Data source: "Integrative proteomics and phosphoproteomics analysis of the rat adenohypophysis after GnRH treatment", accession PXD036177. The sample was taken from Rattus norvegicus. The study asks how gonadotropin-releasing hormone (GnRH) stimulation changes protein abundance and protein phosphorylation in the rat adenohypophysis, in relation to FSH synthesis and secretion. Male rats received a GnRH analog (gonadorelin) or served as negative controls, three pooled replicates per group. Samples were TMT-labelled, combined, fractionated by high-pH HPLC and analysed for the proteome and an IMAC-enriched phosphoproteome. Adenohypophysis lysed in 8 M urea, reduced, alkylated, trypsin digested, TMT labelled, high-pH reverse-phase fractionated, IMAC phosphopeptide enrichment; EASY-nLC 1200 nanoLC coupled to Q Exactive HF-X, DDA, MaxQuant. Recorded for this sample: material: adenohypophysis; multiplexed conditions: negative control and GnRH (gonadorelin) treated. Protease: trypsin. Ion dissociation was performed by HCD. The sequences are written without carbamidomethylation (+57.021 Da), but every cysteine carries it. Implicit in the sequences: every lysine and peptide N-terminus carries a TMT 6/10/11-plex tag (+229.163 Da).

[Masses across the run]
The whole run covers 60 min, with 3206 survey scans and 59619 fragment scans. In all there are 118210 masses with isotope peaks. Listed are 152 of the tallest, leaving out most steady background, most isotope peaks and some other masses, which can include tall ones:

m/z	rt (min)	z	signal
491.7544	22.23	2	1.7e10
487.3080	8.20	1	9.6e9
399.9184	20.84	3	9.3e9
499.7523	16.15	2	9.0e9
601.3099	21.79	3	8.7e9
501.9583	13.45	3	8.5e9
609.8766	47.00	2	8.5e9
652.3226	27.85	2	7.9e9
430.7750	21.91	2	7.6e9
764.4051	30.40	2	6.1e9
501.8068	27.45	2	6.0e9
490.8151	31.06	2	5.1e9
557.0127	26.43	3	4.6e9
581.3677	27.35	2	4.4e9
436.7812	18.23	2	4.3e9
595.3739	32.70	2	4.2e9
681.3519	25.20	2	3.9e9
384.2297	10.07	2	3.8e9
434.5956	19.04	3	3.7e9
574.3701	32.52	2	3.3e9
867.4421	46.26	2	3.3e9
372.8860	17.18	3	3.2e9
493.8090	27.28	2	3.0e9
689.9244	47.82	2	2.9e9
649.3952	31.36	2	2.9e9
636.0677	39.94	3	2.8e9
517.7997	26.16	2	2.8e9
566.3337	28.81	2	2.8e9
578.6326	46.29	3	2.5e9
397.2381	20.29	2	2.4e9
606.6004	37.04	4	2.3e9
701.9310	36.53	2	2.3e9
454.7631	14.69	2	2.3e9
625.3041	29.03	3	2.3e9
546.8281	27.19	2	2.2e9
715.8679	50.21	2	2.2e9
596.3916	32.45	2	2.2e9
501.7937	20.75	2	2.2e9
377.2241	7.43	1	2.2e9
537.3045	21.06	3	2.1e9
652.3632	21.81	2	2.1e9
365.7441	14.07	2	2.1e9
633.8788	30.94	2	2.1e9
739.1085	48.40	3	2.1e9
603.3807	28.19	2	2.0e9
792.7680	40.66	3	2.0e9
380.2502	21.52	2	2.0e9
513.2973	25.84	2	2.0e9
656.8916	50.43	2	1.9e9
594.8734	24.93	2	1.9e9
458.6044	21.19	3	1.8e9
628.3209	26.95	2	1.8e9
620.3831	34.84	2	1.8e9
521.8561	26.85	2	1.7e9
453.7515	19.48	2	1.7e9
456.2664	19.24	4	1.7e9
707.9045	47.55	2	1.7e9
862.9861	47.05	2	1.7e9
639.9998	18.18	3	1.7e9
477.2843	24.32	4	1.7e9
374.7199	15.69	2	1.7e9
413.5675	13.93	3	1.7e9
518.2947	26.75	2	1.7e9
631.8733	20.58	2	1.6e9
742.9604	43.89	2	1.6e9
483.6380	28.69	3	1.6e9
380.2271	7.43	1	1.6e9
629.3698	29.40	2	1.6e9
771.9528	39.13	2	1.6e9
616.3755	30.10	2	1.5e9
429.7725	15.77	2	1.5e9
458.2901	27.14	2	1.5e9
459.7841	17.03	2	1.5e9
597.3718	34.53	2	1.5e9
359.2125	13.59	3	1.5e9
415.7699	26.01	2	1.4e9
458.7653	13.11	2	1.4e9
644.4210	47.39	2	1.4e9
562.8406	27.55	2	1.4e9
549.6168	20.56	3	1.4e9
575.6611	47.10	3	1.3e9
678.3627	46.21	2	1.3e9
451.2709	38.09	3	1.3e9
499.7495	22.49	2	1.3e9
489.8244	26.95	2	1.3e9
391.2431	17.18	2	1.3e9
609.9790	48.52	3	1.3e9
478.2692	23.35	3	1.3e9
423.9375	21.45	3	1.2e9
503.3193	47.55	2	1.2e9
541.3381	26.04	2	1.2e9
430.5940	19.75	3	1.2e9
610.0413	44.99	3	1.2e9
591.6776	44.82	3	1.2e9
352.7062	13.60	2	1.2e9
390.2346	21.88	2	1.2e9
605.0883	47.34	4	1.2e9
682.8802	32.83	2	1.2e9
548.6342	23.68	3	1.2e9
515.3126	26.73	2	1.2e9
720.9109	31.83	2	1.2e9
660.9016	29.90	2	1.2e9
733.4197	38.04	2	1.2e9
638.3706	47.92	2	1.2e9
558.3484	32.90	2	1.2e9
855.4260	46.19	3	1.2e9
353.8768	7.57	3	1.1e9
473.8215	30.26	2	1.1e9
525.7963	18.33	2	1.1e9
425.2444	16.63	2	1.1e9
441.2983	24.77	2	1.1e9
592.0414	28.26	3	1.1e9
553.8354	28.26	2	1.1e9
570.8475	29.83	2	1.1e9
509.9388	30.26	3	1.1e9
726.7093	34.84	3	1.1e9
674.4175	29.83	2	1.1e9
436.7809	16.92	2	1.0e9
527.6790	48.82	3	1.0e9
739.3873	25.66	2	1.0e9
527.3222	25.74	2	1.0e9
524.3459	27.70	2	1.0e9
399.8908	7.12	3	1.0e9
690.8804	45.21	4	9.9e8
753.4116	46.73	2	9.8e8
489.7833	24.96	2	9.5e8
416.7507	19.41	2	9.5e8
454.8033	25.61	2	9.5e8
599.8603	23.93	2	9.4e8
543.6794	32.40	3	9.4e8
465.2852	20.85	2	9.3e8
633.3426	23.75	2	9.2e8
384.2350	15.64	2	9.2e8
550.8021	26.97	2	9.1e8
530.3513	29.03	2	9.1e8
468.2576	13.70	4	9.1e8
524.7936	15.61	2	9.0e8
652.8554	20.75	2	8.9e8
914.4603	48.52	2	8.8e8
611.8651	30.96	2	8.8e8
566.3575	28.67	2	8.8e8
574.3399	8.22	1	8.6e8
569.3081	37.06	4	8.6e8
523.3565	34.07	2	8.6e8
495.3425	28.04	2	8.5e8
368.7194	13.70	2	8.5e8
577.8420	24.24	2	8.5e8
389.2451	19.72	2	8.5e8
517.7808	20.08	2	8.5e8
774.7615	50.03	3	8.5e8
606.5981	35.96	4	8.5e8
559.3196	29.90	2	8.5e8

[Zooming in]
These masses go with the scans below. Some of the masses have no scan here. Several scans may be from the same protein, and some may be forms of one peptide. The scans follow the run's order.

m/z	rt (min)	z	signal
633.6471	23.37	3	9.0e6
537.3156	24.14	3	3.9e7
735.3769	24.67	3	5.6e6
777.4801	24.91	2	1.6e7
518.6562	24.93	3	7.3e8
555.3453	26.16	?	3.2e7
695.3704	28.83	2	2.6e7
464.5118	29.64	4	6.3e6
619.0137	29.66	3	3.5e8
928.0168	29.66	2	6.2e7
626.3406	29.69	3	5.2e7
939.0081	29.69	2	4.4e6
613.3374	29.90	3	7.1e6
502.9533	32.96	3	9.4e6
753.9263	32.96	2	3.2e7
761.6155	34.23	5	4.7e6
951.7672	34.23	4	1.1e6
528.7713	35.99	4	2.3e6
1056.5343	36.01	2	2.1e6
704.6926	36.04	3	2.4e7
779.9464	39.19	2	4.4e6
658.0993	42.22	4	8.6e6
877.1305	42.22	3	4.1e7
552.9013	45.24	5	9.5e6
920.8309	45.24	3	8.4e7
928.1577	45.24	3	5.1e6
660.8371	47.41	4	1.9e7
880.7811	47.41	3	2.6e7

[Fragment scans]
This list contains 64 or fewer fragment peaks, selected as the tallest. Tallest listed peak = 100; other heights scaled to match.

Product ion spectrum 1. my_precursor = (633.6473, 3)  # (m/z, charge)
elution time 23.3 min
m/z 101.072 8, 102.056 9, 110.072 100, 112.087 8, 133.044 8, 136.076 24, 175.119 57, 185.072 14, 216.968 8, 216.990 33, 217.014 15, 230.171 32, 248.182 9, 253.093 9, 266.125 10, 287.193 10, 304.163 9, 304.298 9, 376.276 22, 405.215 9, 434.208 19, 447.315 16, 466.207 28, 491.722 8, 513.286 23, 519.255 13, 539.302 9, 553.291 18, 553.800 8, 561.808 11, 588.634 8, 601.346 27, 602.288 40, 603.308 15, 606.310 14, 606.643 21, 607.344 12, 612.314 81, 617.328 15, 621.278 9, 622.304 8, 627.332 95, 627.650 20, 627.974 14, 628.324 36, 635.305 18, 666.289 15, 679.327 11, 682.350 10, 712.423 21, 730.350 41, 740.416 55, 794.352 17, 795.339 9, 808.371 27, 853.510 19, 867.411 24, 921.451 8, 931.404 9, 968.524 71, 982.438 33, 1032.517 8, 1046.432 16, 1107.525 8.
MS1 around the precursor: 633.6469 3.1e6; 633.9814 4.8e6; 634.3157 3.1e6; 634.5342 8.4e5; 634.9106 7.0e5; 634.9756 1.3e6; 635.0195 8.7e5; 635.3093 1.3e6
Interpretation: GPENLLDHQM[+15.9949]NTER
Probability: 99%
Other possibilities: n/a
Source protein: Melanoma inhibitory activity protein 2 (Mia2, A0A8I5ZSK4)
Peak identities: 110.072 Imm-H | 627.332 b4 | 612.314 parent-CH4SO³⁺ | 968.524 b7 | 175.119 y1 | 740.416 b5 | 730.350 y6-CH4SO | 602.288 y5-CH4SO | 982.438 y8-CH4SO | 230.171 tag ion | 466.207 y7²⁺ | 867.411 y7-CH4SO | 513.286 b3 | 712.423 a5 | 627.650 parent-H2O³⁺ | 853.510 b6 | 434.208 y7-CH4SO²⁺ | 553.291 b8²⁺ | 794.352 y6 | 1046.432 y8 | 666.289 y5 | 617.328 b9²⁺ | 627.974 parent-NH3³⁺ | 519.255 y4 | 287.193 b1 | 266.125 internal HQ | 931.404 y7 | 405.215 y3 | 304.163 y2 | 253.093 internal DH | 102.056 Imm-E | 101.072 Imm-Q | 112.087 Imm-R-NH3

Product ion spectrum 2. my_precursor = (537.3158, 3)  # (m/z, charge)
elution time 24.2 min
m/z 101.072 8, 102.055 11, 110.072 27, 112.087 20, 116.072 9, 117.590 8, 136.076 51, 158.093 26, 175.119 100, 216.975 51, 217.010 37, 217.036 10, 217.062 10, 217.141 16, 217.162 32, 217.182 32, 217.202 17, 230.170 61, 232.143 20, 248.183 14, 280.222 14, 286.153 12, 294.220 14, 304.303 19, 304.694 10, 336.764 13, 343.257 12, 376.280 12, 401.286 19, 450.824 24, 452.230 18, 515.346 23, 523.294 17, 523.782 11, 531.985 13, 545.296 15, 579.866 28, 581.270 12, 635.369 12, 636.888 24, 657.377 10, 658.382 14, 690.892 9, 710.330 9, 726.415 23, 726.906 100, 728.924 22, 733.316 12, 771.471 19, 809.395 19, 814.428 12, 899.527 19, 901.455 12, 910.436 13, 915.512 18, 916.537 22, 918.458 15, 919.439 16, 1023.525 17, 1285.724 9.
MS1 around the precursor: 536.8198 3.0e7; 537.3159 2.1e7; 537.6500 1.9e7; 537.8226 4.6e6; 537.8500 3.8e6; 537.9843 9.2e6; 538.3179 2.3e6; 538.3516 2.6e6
Interpretation: KLTVEENYR
Probability: 99%
Other possibilities: n/a
Source protein: Melanoma inhibitory activity protein 2 (Mia2, A0A8I5ZSK4)
Peak identities: 175.119 y1 | 230.170 tag ion | 136.076 Imm-Y | 579.866 b6²⁺ | 158.093 y1-NH3 | 636.888 b7²⁺ | 450.824 b4²⁺ | 515.346 b5²⁺ | 112.087 Imm-R-NH3 | 809.395 y6 | 401.286 b3²⁺ | 452.230 y3 | 1023.525 y8 | 294.220 b1²⁺ | 910.436 y7 | 581.270 y4 | 102.055 Imm-E | 710.330 y5

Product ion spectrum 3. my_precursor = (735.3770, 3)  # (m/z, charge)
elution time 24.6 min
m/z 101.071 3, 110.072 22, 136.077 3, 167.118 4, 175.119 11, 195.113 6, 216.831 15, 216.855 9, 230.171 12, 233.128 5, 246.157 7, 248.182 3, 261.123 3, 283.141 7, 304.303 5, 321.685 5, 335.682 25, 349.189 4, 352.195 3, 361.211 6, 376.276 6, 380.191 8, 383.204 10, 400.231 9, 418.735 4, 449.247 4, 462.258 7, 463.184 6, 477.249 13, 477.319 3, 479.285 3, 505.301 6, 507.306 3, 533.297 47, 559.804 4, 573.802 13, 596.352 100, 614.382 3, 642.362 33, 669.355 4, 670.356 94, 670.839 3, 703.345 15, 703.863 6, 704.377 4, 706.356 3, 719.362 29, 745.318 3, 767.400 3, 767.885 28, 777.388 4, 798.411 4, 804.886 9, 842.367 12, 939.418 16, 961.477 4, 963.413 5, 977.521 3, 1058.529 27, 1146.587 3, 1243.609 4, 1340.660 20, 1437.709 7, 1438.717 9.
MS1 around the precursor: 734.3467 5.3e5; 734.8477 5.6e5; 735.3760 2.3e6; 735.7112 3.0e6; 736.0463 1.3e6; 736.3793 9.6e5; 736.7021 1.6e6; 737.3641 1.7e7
Interpretation: MTAHPPPGQPYSDPVPQR
Probability: 99%
Other possibilities: n/a
Source protein: Melanoma inhibitory activity protein 2 (Mia2, A0A8I5ZSK4)
Peak identities: 596.352 y5 | 670.356 b4 | 533.297 b3 | 642.362 a4 | 719.362 y13²⁺ | 767.885 y14²⁺ | 1058.529 y9 | 335.682 b4²⁺ | 110.072 Imm-H | 1340.660 y12 | 477.249 internal PPPGQ | 573.802 b9²⁺ | 230.171 tag ion | 175.119 y1 | 383.204 y3-NH3 | 400.231 y3 | 1438.717 y13+i | 804.886 b13²⁺ | 380.191 internal PPGQ | 1437.709 y13 | 462.258 b2 | 283.141 internal PGQ | 195.113 internal PP | 703.863 b11²⁺ | 505.301 a3 | 463.184 internal PYSD | 361.211 b1 | 233.128 internal PY-CO | 798.411 y7 | 1243.609 y11 | 349.189 internal PPPG | 961.477 y8 | 167.118 internal PP-CO | 136.077 Imm-Y | 101.071 Imm-Q | 261.123 internal PY | 1146.587 b9 | 670.839 y12²⁺

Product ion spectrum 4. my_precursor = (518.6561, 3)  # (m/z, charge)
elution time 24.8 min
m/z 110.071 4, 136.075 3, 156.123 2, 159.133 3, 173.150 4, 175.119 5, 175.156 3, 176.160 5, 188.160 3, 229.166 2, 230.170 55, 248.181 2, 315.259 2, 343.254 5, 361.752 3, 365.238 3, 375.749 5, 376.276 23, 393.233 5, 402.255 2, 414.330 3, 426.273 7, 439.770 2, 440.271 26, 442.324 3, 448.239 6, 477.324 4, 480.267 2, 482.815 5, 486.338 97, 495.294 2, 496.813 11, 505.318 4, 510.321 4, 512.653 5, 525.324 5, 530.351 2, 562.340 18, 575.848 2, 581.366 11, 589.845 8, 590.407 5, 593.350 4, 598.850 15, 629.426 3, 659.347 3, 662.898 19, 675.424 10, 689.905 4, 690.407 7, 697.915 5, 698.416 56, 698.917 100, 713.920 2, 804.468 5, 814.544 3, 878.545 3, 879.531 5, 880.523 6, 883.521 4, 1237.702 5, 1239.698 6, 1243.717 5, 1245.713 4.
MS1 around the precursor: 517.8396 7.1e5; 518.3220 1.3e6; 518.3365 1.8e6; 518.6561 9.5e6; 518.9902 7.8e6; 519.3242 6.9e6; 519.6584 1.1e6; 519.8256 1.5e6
Interpretation: YKELGEK
Probability: 99%
Other possibilities: n/a
Source protein: Protein disulfide-isomerase A3 (Pdia3, P11598)
Peak identities: 230.170 tag ion | 440.271 b3²⁺ | 376.276 y1 | 562.340 y3 | 496.813 b4²⁺ | 581.366 y6²⁺ | 675.424 y4 | 589.845 b6²⁺ | 393.233 b1 | 375.749 b2²⁺ | 804.468 y5 | 512.653 parent-H2O³⁺ | 879.531 b3 | 525.324 b5²⁺ | 505.318 y2 | 365.238 a1 | 136.075 Imm-Y

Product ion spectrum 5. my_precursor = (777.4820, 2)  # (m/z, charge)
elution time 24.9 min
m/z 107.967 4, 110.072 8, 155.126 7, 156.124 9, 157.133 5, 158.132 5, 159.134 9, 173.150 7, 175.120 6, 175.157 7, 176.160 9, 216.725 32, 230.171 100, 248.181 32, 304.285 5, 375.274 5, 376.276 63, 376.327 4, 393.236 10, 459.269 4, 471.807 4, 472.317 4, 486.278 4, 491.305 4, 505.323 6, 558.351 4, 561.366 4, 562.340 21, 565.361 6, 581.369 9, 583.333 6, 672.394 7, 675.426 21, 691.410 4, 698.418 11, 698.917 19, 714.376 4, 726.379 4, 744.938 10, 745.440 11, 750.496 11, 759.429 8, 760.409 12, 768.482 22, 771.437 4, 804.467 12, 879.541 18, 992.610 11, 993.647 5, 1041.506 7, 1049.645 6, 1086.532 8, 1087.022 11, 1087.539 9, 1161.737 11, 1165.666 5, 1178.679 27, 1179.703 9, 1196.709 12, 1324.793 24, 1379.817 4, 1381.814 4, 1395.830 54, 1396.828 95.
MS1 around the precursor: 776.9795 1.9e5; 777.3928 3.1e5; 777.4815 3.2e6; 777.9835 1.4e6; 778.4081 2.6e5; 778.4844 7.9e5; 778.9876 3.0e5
Same neutral mass as scan 4, at another charge and at about the same time. Recurring here: that scan's b1, b3, y1, y2, y3, y4, y5 and y6²⁺.
Interpretation: YKELGEK
Probability: 99%
Other possibilities: n/a
Source protein: Protein disulfide-isomerase A3 (Pdia3, P11598)
Peak identities: 230.171 tag ion | 376.276 y1 | 1178.679 b6 | 768.482 parent-H2O²⁺ | 562.340 y3 | 675.426 y4 | 879.541 b3 | 804.467 y5 | 992.610 b4 | 1161.737 y6 | 750.496 b2 | 393.236 b1 | 581.369 y6²⁺ | 505.323 y2 | 1049.645 b5

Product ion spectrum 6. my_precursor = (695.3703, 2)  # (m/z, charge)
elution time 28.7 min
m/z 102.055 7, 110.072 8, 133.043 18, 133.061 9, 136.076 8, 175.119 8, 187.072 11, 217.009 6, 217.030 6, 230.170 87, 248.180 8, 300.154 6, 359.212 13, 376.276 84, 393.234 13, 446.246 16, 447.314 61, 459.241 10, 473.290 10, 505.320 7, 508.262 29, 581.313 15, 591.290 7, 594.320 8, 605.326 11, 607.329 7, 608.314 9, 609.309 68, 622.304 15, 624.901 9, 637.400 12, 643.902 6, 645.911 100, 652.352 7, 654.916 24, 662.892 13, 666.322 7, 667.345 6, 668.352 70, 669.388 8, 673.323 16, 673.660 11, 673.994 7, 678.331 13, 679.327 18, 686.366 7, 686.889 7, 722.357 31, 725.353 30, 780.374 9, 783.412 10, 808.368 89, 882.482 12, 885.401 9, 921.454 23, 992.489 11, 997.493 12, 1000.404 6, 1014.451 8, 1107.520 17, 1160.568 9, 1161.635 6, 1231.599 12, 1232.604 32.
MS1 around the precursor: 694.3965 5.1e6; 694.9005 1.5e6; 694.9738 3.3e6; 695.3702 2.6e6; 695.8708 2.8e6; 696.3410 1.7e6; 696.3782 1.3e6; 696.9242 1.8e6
Interpretation: YDVDYEK
Probability: 98%
Other possibilities: n/a
Source protein: Protein disulfide-isomerase A3 (Pdia3, P11598)
Peak identities: 230.170 tag ion | 376.276 y1 | 722.357 b4 | 508.262 b2 | 393.234 b1 | 882.482 y5 | 783.412 y4 | 136.076 Imm-Y | 505.320 y2 | 102.055 Imm-E | 686.366 parent-H2O²⁺ | 607.329 b3

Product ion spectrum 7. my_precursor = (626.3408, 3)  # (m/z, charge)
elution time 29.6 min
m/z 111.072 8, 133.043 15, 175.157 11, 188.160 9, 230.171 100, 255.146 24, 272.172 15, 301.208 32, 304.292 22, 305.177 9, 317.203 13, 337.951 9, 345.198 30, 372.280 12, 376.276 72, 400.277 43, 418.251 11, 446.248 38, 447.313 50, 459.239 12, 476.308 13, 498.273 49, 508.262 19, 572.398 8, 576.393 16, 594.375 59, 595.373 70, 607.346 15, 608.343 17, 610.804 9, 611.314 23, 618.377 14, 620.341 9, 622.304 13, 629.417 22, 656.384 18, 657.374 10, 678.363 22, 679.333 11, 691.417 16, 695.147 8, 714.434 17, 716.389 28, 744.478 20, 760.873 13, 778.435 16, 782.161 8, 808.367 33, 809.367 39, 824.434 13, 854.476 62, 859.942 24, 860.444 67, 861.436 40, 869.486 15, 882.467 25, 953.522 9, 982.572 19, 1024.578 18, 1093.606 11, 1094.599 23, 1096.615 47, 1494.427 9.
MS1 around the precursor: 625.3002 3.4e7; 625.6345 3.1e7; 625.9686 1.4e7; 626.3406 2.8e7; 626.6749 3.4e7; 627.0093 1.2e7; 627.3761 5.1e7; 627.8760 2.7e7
Interpretation: SEPIPETNEGPVK, carrying a sodium ion in place of a proton (+21.982 Da) at an undetermined site
Probability: 90%
Other possibilities: n/a
Source protein: Protein disulfide-isomerase A3 (Pdia3, P11598)
Peak identities: 230.171 tag ion | 376.276 y1 | 498.273 y7²⁺ | 446.248 b2 | 716.389 y11²⁺ | 882.467 b6 | 611.314 y9²⁺ | 629.417 y4 | 656.384 b4 | 317.203 b1 | 418.251 a2 | 620.341 parent-H2O³⁺ | 572.398 y3

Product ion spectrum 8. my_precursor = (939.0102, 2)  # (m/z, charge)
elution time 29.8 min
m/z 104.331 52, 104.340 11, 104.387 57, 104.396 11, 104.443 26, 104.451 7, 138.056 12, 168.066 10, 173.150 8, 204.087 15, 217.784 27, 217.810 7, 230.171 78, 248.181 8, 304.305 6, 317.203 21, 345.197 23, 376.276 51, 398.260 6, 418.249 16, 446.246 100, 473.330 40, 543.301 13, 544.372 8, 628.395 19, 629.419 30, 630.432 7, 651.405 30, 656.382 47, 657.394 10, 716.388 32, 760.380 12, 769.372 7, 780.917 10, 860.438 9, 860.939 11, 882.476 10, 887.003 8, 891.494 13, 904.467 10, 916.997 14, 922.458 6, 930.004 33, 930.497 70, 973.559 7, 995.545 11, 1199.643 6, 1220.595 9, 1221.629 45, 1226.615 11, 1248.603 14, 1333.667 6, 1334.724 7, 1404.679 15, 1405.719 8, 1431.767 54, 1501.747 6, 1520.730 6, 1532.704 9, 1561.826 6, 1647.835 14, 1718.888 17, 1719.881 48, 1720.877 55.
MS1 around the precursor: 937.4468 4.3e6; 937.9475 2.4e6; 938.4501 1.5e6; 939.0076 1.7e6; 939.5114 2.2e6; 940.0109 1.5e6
The same neutral mass as scan 7, in a different charge state and at about the same time. Recurring here: that scan's b1, b2, b4, b6, y1, y4 and y11²⁺.
Interpretation: SEPIPETNEGPVK with a sodium ion in place of a proton (+21.982 Da); the site is not settled
Probability: 70%
Other possibilities: SEPIPETNEGVPK plus a sodium ion in place of a proton (+21.982 Da), site not determined (20%)
Source protein: Protein disulfide-isomerase A3 (Pdia3, P11598), if the peptide is right
Peak identities (top candidate): 446.246 b2 | 230.171 tag ion | 930.497 parent-NH3²⁺ | 1431.767 y11 | 376.276 y1 | 656.382 b4 | 1221.629 y9 | 930.004 parent-H2O²⁺ | 716.388 y11²⁺ | 629.419 y4 | 317.203 b1 | 418.249 a2 | 1248.603 b9 | 543.301 b3 | 995.545 y7 | 882.476 b6 | 780.917 y12²⁺ | 1220.595 a9 | 1334.724 y10 | 1501.747 b12

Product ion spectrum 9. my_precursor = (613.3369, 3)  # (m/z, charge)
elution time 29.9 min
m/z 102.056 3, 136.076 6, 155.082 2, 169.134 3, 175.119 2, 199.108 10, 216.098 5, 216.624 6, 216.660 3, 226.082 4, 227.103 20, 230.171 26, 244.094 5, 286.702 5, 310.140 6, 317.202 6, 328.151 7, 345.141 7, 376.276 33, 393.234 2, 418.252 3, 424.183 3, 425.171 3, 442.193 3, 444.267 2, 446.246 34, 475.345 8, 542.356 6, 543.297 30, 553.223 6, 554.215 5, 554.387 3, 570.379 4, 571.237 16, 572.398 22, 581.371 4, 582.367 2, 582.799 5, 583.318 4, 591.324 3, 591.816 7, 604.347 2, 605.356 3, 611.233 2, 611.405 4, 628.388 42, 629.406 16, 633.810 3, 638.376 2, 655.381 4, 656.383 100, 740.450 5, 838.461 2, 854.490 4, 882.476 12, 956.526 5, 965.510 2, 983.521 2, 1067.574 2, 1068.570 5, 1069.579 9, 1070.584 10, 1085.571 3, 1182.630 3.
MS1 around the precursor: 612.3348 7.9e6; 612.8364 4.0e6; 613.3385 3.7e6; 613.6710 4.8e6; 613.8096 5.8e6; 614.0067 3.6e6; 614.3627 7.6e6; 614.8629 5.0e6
Against scan 7, the neutral mass is about 39.01 Da lighter. Shared peaks include that scan's b1, b2, b4, b6, y1 and y3. Shifted by that mass, divided by the ion's charge: that scan's y9²⁺ to 591.816.
Interpretation: SEPIPETN[-17.0265]EGPVK
Probability: 75%
Other possibilities: other (25%)
Source protein: Protein disulfide-isomerase A3 (Pdia3, P11598), if the peptide is right
Peak identities: 656.383 b4 | 628.388 a4 | 446.246 b2 | 376.276 y1 | 543.297 b3 | 230.171 tag ion | 572.398 y3 | 227.103 internal EP | 882.476 b6 | 199.108 internal EP-CO | 475.345 y2 | 591.816 y9²⁺ | 328.151 internal PET | 310.140 internal PET-H2O | 317.202 b1 | 740.450 y5-H2O | 286.702 y3²⁺ | 956.526 y7 | 611.405 y4-H2O | 1182.630 y9 | 418.252 a2 | 102.056 Imm-E | 554.387 y3-H2O | 1085.571 y8 | 983.521 b7 | 965.510 b7-H2O | 611.233 internal PETN[-17.0265]EG | 155.082 internal GP | 638.376 b4-H2O

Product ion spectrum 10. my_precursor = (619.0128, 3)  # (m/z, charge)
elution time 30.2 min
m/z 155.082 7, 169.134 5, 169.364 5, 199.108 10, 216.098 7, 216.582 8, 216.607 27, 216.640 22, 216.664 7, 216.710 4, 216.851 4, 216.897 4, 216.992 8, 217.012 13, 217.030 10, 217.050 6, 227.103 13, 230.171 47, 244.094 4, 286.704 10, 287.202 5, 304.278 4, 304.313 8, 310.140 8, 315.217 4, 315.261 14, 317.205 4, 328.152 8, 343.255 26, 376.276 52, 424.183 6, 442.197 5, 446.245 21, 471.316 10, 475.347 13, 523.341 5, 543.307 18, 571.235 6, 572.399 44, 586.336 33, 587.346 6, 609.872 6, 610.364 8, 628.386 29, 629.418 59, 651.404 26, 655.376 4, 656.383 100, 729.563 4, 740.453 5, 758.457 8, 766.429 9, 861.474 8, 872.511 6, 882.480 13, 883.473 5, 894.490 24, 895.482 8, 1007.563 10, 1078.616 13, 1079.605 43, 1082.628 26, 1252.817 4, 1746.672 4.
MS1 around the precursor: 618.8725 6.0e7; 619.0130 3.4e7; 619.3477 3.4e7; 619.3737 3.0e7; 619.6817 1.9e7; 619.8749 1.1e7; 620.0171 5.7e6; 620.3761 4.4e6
Compared with scan 7, this peptide measures about 21.98 Da lighter. Recurring here: scan 7's b1, b2, b4, b6, y1, y3 and y4.
Interpretation: SEPIPETNEGPVK
Probability: 99%
Other possibilities: n/a
Source protein: Protein disulfide-isomerase A3 (Pdia3, P11598)
Peak identities: 656.383 b4 | 629.418 y4 | 376.276 y1 | 230.171 tag ion | 572.399 y3 | 628.386 a4 | 446.245 b2 | 543.307 b3 | 882.480 b6 | 475.347 y2 | 286.704 y3²⁺ | 328.152 internal PET | 758.457 y5 | 310.140 internal PET-H2O | 571.235 internal PETNE | 872.511 y6 | 740.453 y5-H2O | 442.197 internal PETN | 315.217 y4²⁺ | 317.205 b1

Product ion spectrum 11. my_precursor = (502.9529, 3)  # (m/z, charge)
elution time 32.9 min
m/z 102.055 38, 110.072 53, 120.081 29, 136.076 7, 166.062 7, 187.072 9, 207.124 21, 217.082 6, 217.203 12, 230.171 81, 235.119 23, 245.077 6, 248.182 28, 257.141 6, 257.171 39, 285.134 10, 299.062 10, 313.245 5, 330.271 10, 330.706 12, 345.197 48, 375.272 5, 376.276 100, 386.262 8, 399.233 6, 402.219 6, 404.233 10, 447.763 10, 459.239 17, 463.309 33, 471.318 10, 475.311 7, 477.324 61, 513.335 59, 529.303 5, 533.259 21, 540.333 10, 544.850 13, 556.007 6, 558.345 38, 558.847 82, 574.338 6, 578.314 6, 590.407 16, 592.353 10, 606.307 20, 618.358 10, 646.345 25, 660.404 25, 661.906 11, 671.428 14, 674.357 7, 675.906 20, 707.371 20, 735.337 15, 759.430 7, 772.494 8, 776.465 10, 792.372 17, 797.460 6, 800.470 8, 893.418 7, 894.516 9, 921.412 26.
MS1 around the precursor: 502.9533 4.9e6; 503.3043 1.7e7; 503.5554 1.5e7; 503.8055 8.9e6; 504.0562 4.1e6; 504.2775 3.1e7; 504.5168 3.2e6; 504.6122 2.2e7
Interpretation: IQSLEDESK
Probability: 99%
Other possibilities: n/a
Source protein: Melanoma inhibitory activity protein 2 (Mia2, A0A8I5ZSK4)
Peak identities: 376.276 y1 | 230.171 tag ion | 558.345 b3 | 102.055 Imm-E | 463.309 y2 | 707.371 y4 | 671.428 b4 | 471.318 b2 | 540.333 b3-H2O | 592.353 y3 | 800.470 b5 | 574.338 y3-H2O

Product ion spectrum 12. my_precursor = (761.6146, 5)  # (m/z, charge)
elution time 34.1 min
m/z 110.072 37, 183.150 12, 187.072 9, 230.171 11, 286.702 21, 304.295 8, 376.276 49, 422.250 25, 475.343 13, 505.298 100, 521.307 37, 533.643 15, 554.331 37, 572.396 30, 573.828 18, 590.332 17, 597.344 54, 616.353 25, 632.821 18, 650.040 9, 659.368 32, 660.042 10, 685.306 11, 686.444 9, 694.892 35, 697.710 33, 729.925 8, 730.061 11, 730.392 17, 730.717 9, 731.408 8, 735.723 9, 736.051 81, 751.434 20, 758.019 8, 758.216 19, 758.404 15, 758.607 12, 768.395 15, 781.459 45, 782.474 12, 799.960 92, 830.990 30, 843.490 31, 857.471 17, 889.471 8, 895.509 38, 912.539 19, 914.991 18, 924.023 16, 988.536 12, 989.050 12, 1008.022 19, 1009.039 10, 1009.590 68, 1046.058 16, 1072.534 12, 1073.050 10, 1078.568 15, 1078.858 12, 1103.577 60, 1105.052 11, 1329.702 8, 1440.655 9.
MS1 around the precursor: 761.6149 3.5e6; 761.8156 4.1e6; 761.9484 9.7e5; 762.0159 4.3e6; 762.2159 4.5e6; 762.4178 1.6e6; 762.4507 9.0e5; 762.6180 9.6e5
Interpretation: KKTEEEEVEGEDDPILEHPPENPVK
Probability: 99%
Other possibilities: n/a
Source protein: Protein IMPACT (Impact, Q5GFD9)
Peak identities: 505.298 y7²⁺ | 799.960 y12²⁺ | 736.051 b13³⁺ | 1009.590 y7 | 1103.577 b13²⁺ | 597.344 b9³⁺ | 376.276 y1 | 781.459 b7²⁺ | 895.509 b9²⁺ | 110.072 Imm-H | 554.331 b8³⁺ | 521.307 b7³⁺ | 694.892 y10²⁺ | 697.710 b12³⁺ | 659.368 b11³⁺ | 572.396 y3 | 830.990 b8²⁺ | 616.353 b10³⁺ | 286.702 y3²⁺ | 751.434 y11²⁺ | 758.216 parent-NH3⁵⁺ | 912.539 y6 | 1008.022 y16²⁺ | 914.991 y14²⁺ | 573.828 y8²⁺ | 590.332 internal PILEH | 857.471 y13²⁺ | 924.023 b10²⁺ | 1046.058 b12²⁺ | 768.395 b14³⁺ | 533.643 y12³⁺ | 475.343 y2 | 1072.534 y17²⁺ | 988.536 b11²⁺ | 230.171 tag ion | 187.072 internal EG | 686.444 y4 | 758.019 parent-H2O⁵⁺ | 1329.702 b17²⁺

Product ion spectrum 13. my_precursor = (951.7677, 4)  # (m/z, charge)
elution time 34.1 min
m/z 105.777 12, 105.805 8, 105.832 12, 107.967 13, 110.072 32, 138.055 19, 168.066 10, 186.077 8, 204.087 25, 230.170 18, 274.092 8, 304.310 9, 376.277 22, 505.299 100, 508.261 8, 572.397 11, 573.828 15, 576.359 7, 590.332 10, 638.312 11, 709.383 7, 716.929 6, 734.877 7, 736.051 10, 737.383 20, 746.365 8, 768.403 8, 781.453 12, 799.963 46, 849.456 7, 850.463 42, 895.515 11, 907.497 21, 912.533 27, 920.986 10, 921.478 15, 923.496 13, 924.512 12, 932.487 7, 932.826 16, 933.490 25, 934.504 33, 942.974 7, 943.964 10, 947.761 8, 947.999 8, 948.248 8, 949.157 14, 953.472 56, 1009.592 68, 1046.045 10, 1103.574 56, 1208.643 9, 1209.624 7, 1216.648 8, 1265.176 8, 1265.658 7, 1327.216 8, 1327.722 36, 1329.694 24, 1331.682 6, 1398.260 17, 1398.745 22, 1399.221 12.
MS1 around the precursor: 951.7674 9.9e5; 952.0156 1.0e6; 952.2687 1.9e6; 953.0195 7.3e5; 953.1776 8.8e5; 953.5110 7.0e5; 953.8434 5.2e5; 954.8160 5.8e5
The same neutral mass as scan 12, in a different charge state and at about the same time. The peaks in common include scan 12's b17²⁺, y1, y3, y6, y7, y7²⁺, y8²⁺ and y12²⁺.
Interpretation: KKTEEEEVEGEDDPILEHPPENPVK
Probability: 99%
Other possibilities: n/a
Source protein: Protein IMPACT (Impact, Q5GFD9)
Peak identities: 505.299 y7²⁺ | 1009.592 y7 | 1103.574 b13²⁺ | 799.963 y12²⁺ | 110.072 Imm-H | 912.533 y6 | 1329.694 b17²⁺ | 376.277 y1 | 230.170 tag ion | 932.826 b18³⁺+i | 573.828 y8²⁺ | 781.453 b7²⁺ | 572.397 y3 | 895.515 b9²⁺ | 736.051 b13³⁺ | 590.332 internal PILEH | 1208.643 b15²⁺ | 768.403 b14³⁺ | 1265.176 b16²⁺ | 932.487 b18³⁺ | 716.929 b6²⁺

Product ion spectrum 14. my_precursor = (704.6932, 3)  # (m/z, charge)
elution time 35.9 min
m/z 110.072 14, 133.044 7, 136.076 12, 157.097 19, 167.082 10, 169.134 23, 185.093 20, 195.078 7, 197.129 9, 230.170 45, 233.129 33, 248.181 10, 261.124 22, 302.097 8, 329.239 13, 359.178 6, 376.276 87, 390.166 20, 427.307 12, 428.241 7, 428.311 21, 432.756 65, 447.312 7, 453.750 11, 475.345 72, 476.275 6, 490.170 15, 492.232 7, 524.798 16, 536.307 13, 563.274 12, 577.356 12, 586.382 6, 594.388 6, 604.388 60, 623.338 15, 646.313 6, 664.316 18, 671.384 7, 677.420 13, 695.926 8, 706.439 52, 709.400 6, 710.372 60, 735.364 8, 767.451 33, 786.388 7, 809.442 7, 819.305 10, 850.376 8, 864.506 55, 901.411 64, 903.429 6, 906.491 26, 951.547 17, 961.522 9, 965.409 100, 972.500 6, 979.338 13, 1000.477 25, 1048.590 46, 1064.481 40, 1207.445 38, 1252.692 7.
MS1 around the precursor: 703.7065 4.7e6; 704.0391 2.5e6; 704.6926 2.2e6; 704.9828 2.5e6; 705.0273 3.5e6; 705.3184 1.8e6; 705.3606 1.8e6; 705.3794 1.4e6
Interpretation: M[+15.9949]DATAN[+0.9840]DVPSPYEVK
Probability: 98%
Other possibilities: n/a
Source protein: Protein disulfide-isomerase A3 (Pdia3, P11598)
Peak identities: 965.409 b7 | 376.276 y1 | 475.345 y2 | 432.756 y5²⁺ | 901.411 b7-CH4SO | 604.388 y3 | 864.506 y5 | 1048.590 y7 | 230.170 tag ion | 1064.481 b8 | 233.129 internal PY-CO | 767.451 y4 | 1000.477 b8-CH4SO | 169.134 internal VP-CO | 261.124 internal PY | 185.093 internal PS | 390.166 internal PYE | 157.097 internal PS-CO | 664.316 b4 | 524.798 y7²⁺ | 623.338 y9-NH3²⁺ | 563.274 b3 | 136.076 Imm-Y | 167.082 internal PS-H2O | 197.129 internal VP | 302.097 internal AN[+0.9840]D | 850.376 b6 | 492.232 b2 | 786.388 b6-CH4SO | 646.313 b4-H2O | 476.275 y6²⁺ | 586.382 y3-H2O

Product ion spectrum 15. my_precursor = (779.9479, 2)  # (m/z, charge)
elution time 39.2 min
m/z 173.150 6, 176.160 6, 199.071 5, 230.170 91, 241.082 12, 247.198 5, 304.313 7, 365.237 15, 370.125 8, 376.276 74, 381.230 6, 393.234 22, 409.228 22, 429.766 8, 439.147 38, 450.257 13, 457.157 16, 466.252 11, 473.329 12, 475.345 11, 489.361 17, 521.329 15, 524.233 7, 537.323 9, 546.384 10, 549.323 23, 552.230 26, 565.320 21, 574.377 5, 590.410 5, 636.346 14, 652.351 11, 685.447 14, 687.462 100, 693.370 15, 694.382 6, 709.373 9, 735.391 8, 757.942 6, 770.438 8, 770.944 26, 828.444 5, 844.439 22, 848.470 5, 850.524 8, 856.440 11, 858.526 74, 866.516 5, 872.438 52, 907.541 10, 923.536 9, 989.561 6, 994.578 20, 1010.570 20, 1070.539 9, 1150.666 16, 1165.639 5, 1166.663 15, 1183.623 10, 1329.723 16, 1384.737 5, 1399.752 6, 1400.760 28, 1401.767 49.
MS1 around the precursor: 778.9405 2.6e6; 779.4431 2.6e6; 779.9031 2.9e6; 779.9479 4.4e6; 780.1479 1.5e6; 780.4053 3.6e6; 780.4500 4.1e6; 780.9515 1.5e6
Interpretation: unidentified

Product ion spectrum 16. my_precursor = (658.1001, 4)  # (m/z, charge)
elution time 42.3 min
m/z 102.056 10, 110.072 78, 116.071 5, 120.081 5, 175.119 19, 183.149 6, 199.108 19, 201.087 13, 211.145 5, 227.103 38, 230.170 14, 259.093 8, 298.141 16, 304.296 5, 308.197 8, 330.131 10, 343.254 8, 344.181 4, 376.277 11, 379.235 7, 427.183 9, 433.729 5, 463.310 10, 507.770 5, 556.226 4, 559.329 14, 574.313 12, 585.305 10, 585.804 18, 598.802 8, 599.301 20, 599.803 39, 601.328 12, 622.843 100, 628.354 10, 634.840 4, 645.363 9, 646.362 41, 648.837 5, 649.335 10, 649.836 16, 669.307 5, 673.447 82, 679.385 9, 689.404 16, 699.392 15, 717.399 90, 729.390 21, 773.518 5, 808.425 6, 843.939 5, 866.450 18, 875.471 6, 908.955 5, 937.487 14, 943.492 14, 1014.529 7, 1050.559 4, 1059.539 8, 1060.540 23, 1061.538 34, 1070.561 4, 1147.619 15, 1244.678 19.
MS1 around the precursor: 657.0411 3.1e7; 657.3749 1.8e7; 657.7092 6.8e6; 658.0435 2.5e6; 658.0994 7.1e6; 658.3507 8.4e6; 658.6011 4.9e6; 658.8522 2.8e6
Interpretation: ISESAPEAEELPPIAHGAPITDR
Probability: 99%
Other possibilities: n/a
Source protein: Protein IMPACT (Impact, Q5GFD9)
Peak identities: 622.843 y12²⁺ | 717.399 b5 | 110.072 Imm-H | 646.362 b4 | 227.103 internal PE | 729.390 y7 | 175.119 y1 | 1244.678 y12 | 199.108 internal PE-CO | 866.450 y8 | 298.141 internal APE | 689.404 a5 | 699.392 b5-H2O | 1147.619 y11 | 943.492 b7 | 559.329 b3 | 937.487 y9 | 230.170 tag ion | 201.087 internal EA | 601.328 y5 | 574.313 y11²⁺ | 330.131 internal EAE | 628.354 b4-H2O | 102.056 Imm-E | 427.183 internal PEAE | 679.385 y13²⁺ | 308.197 internal LPP | 343.254 b1 | 259.093 internal EE | 1014.529 b8 | 379.235 internal PPIA | 183.149 internal LP-CO | 808.425 y15²⁺ | 433.729 y8²⁺ | 669.307 internal PEAEEL | 211.145 internal LP | 843.939 y16²⁺ | 556.226 internal PEAEE | 1050.559 y10

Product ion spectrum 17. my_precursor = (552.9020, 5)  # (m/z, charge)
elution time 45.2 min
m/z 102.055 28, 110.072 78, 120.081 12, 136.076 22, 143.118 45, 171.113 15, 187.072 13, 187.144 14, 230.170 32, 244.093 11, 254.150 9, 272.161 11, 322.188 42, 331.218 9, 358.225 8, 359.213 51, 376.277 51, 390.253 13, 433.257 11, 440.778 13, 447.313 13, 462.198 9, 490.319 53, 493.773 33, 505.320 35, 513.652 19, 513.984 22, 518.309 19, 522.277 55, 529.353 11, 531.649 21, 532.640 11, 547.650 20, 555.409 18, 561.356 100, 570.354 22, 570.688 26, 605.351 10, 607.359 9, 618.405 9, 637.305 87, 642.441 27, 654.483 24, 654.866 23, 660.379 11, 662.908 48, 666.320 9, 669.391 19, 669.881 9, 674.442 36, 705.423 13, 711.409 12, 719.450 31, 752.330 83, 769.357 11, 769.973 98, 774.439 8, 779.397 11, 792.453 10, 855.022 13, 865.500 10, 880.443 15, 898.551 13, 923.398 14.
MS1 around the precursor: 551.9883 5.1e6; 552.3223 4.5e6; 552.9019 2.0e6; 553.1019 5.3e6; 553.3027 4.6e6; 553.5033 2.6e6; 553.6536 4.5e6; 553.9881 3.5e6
Interpretation: EYDDNGEGITIFRPLHLANK
Probability: 99%
Other possibilities: n/a
Source protein: Protein disulfide-isomerase A3 (Pdia3, P11598)
Peak identities: 561.356 y3 | 769.973 y11²⁺ | 637.305 b3 | 752.330 b4 | 110.072 Imm-H | 522.277 b2 | 490.319 y2 | 359.213 b1 | 376.277 y1 | 662.908 y9²⁺ | 143.118 internal GI-CO | 322.188 internal HLA | 674.442 y4 | 230.170 tag ion | 719.450 y10²⁺ | 102.055 Imm-E | 570.688 y13³⁺+i | 136.076 Imm-Y | 570.354 y13³⁺ | 513.984 y11³⁺+i | 518.309 internal TIFR | 513.652 y11³⁺ | 171.113 internal GI | 923.398 b6 | 855.022 y13²⁺ | 187.072 internal GE | 120.081 Imm-F | 244.093 internal GEG | 272.161 internal GIT | 254.150 internal GIT-H2O | 331.218 a1

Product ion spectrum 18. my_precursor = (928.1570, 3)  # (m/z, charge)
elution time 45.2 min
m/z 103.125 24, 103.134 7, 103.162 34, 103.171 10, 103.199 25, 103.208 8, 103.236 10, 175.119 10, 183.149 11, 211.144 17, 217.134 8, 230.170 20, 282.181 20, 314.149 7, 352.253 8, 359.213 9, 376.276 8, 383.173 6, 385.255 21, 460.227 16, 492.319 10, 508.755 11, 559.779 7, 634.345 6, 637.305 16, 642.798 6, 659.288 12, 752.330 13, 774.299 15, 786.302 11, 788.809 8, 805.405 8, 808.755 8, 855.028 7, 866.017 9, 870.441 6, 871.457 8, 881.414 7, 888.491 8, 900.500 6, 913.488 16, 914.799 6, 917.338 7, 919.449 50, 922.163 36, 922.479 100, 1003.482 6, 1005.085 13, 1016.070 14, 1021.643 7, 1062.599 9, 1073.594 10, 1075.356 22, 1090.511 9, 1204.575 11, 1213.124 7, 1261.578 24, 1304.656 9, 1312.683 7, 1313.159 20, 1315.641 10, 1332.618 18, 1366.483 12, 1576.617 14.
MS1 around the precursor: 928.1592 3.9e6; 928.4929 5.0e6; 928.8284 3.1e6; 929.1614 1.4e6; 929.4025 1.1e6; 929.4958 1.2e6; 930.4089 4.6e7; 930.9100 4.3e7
Interpretation: EYDDNGEGITIFRPLHLANK and a sodium ion in place of a proton (+21.982 Da), position not fixed by the fragments
Probability: 40%
Other possibilities: other (60%)
Source protein: Protein disulfide-isomerase A3 (Pdia3, P11598), if the peptide is right
Peak identities: 922.479 parent-NH3³⁺ | 922.163 parent-H2O³⁺ | 230.170 tag ion | 637.305 b3 | 1005.085 y16²⁺ | 1073.594 y17²⁺ | 359.213 b1 | 376.276 y1 | 808.755 y19³⁺ | 881.414 b13²⁺ | 1021.643 y7 | 855.028 y13²⁺

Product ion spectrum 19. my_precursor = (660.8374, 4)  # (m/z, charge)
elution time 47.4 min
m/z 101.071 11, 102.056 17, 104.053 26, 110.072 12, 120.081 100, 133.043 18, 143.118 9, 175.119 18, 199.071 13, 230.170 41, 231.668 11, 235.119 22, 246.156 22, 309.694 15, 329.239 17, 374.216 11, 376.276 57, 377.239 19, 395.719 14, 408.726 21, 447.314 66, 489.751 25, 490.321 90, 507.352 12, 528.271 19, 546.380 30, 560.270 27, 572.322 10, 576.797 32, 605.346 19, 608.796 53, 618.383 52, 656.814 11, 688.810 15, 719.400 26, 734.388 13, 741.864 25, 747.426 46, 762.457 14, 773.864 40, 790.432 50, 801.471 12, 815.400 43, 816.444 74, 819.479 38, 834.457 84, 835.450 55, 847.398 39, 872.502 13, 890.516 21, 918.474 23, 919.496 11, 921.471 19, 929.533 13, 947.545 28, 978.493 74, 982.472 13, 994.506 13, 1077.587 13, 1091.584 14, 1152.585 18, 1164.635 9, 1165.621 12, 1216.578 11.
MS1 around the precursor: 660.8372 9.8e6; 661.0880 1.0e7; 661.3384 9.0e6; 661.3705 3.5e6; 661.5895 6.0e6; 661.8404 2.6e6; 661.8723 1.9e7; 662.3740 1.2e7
Interpretation: FIQESIFGLCPHM[+15.9949]TEDNK
Probability: 99%
Other possibilities: n/a
Source protein: Protein disulfide-isomerase A3 (Pdia3, P11598)
Peak identities: 120.081 Imm-F | 490.321 b2 | 834.457 b5 | 816.444 b5-H2O | 376.276 y1 | 608.796 y8²⁺ | 618.383 b3 | 747.426 b4 | 815.400 y12-CH4SO²⁺ | 230.170 tag ion | 773.864 y11²⁺ | 847.398 y12²⁺ | 576.797 y8-CH4SO²⁺ | 947.545 b6 | 560.270 y7²⁺ | 104.053 Imm-M | 741.864 y11-CH4SO²⁺ | 918.474 y6-CH4SO | 235.119 internal PH | 605.346 y3 | 528.271 y7-CH4SO²⁺ | 377.239 b1 | 1152.585 y8-CH4SO | 133.043 Imm-C(cam) | 102.056 Imm-E | 688.810 y9²⁺ | 734.388 y4 | 929.533 b6-H2O | 1077.587 b7-NH3 | 982.472 y6 | 110.072 Imm-H | 656.814 y9-CH4SO²⁺ | 101.071 Imm-Q | 1216.578 y8

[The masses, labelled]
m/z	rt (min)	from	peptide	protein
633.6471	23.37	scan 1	GPENLLDHQM[+15.9949]NTER	Mia2
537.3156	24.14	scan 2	KLTVEENYR	Mia2
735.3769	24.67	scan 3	MTAHPPPGQPYSDPVPQR	Mia2
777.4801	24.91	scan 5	YKELGEK	Pdia3
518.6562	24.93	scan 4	YKELGEK	Pdia3
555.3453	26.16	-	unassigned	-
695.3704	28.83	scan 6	YDVDYEK	Pdia3
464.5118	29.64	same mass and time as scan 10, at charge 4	SEPIPETNEGPVK	Pdia3
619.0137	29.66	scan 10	SEPIPETNEGPVK	Pdia3
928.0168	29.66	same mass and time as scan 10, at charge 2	SEPIPETNEGPVK	Pdia3
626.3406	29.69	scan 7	SEPIPETNEGPVK plus a sodium ion in place of a proton (+21.982 Da), site not determined	Pdia3
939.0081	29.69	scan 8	SEPIPETNEGPVK + a sodium ion in place of a proton (+21.982 Da) (site open) (uncertain)	Pdia3, if the peptide is right
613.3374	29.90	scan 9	SEPIPETN[-17.0265]EGPVK (uncertain)	Pdia3, if the peptide is right
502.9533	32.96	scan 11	IQSLEDESK	Mia2
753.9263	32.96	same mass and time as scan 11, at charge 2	IQSLEDESK	Mia2
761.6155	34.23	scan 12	KKTEEEEVEGEDDPILEHPPENPVK	Impact
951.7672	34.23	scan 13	KKTEEEEVEGEDDPILEHPPENPVK	Impact
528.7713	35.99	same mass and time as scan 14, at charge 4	M[+15.9949]DATAN[+0.9840]DVPSPYEVK	Pdia3
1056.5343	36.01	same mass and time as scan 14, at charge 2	M[+15.9949]DATAN[+0.9840]DVPSPYEVK	Pdia3
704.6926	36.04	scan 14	M[+15.9949]DATAN[+0.9840]DVPSPYEVK	Pdia3
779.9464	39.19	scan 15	unassigned	-
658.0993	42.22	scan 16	ISESAPEAEELPPIAHGAPITDR	Impact
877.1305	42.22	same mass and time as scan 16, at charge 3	ISESAPEAEELPPIAHGAPITDR	Impact
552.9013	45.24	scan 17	EYDDNGEGITIFRPLHLANK	Pdia3
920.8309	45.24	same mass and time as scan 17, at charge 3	EYDDNGEGITIFRPLHLANK	Pdia3
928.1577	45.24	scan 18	EYDDNGEGITIFRPLHLANK + a sodium ion in place of a proton (+21.982 Da) (site open) (only a guess)	Pdia3, if the peptide is right
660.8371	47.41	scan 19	FIQESIFGLCPHM[+15.9949]TEDNK	Pdia3
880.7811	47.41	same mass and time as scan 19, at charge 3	FIQESIFGLCPHM[+15.9949]TEDNK	Pdia3

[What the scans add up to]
- Scans 1, 2, 3 and 11: 4 peptides of Melanoma inhibitory activity protein 2 (Mia2, A0A8I5ZSK4). These scans cover residues 777-785, 1003-1011, 1165-1178 and 1208-1225 of its 1405 residues.
- Scans 4, 5, 6, 7, 10, 14, 17 and 19: 6 peptides of Protein disulfide-isomerase A3 (Pdia3, P11598). These scans cover residues 195-214, 235-252, 265-271, 367-379, 416-422 and 434-448 of its 505 residues. Scans 8, 9 and 18 may belong here too.
- Scans 12, 13 and 16: 2 peptides of Protein IMPACT (Impact, Q5GFD9). These scans cover residues 128-152 and 158-180 of its 317 residues.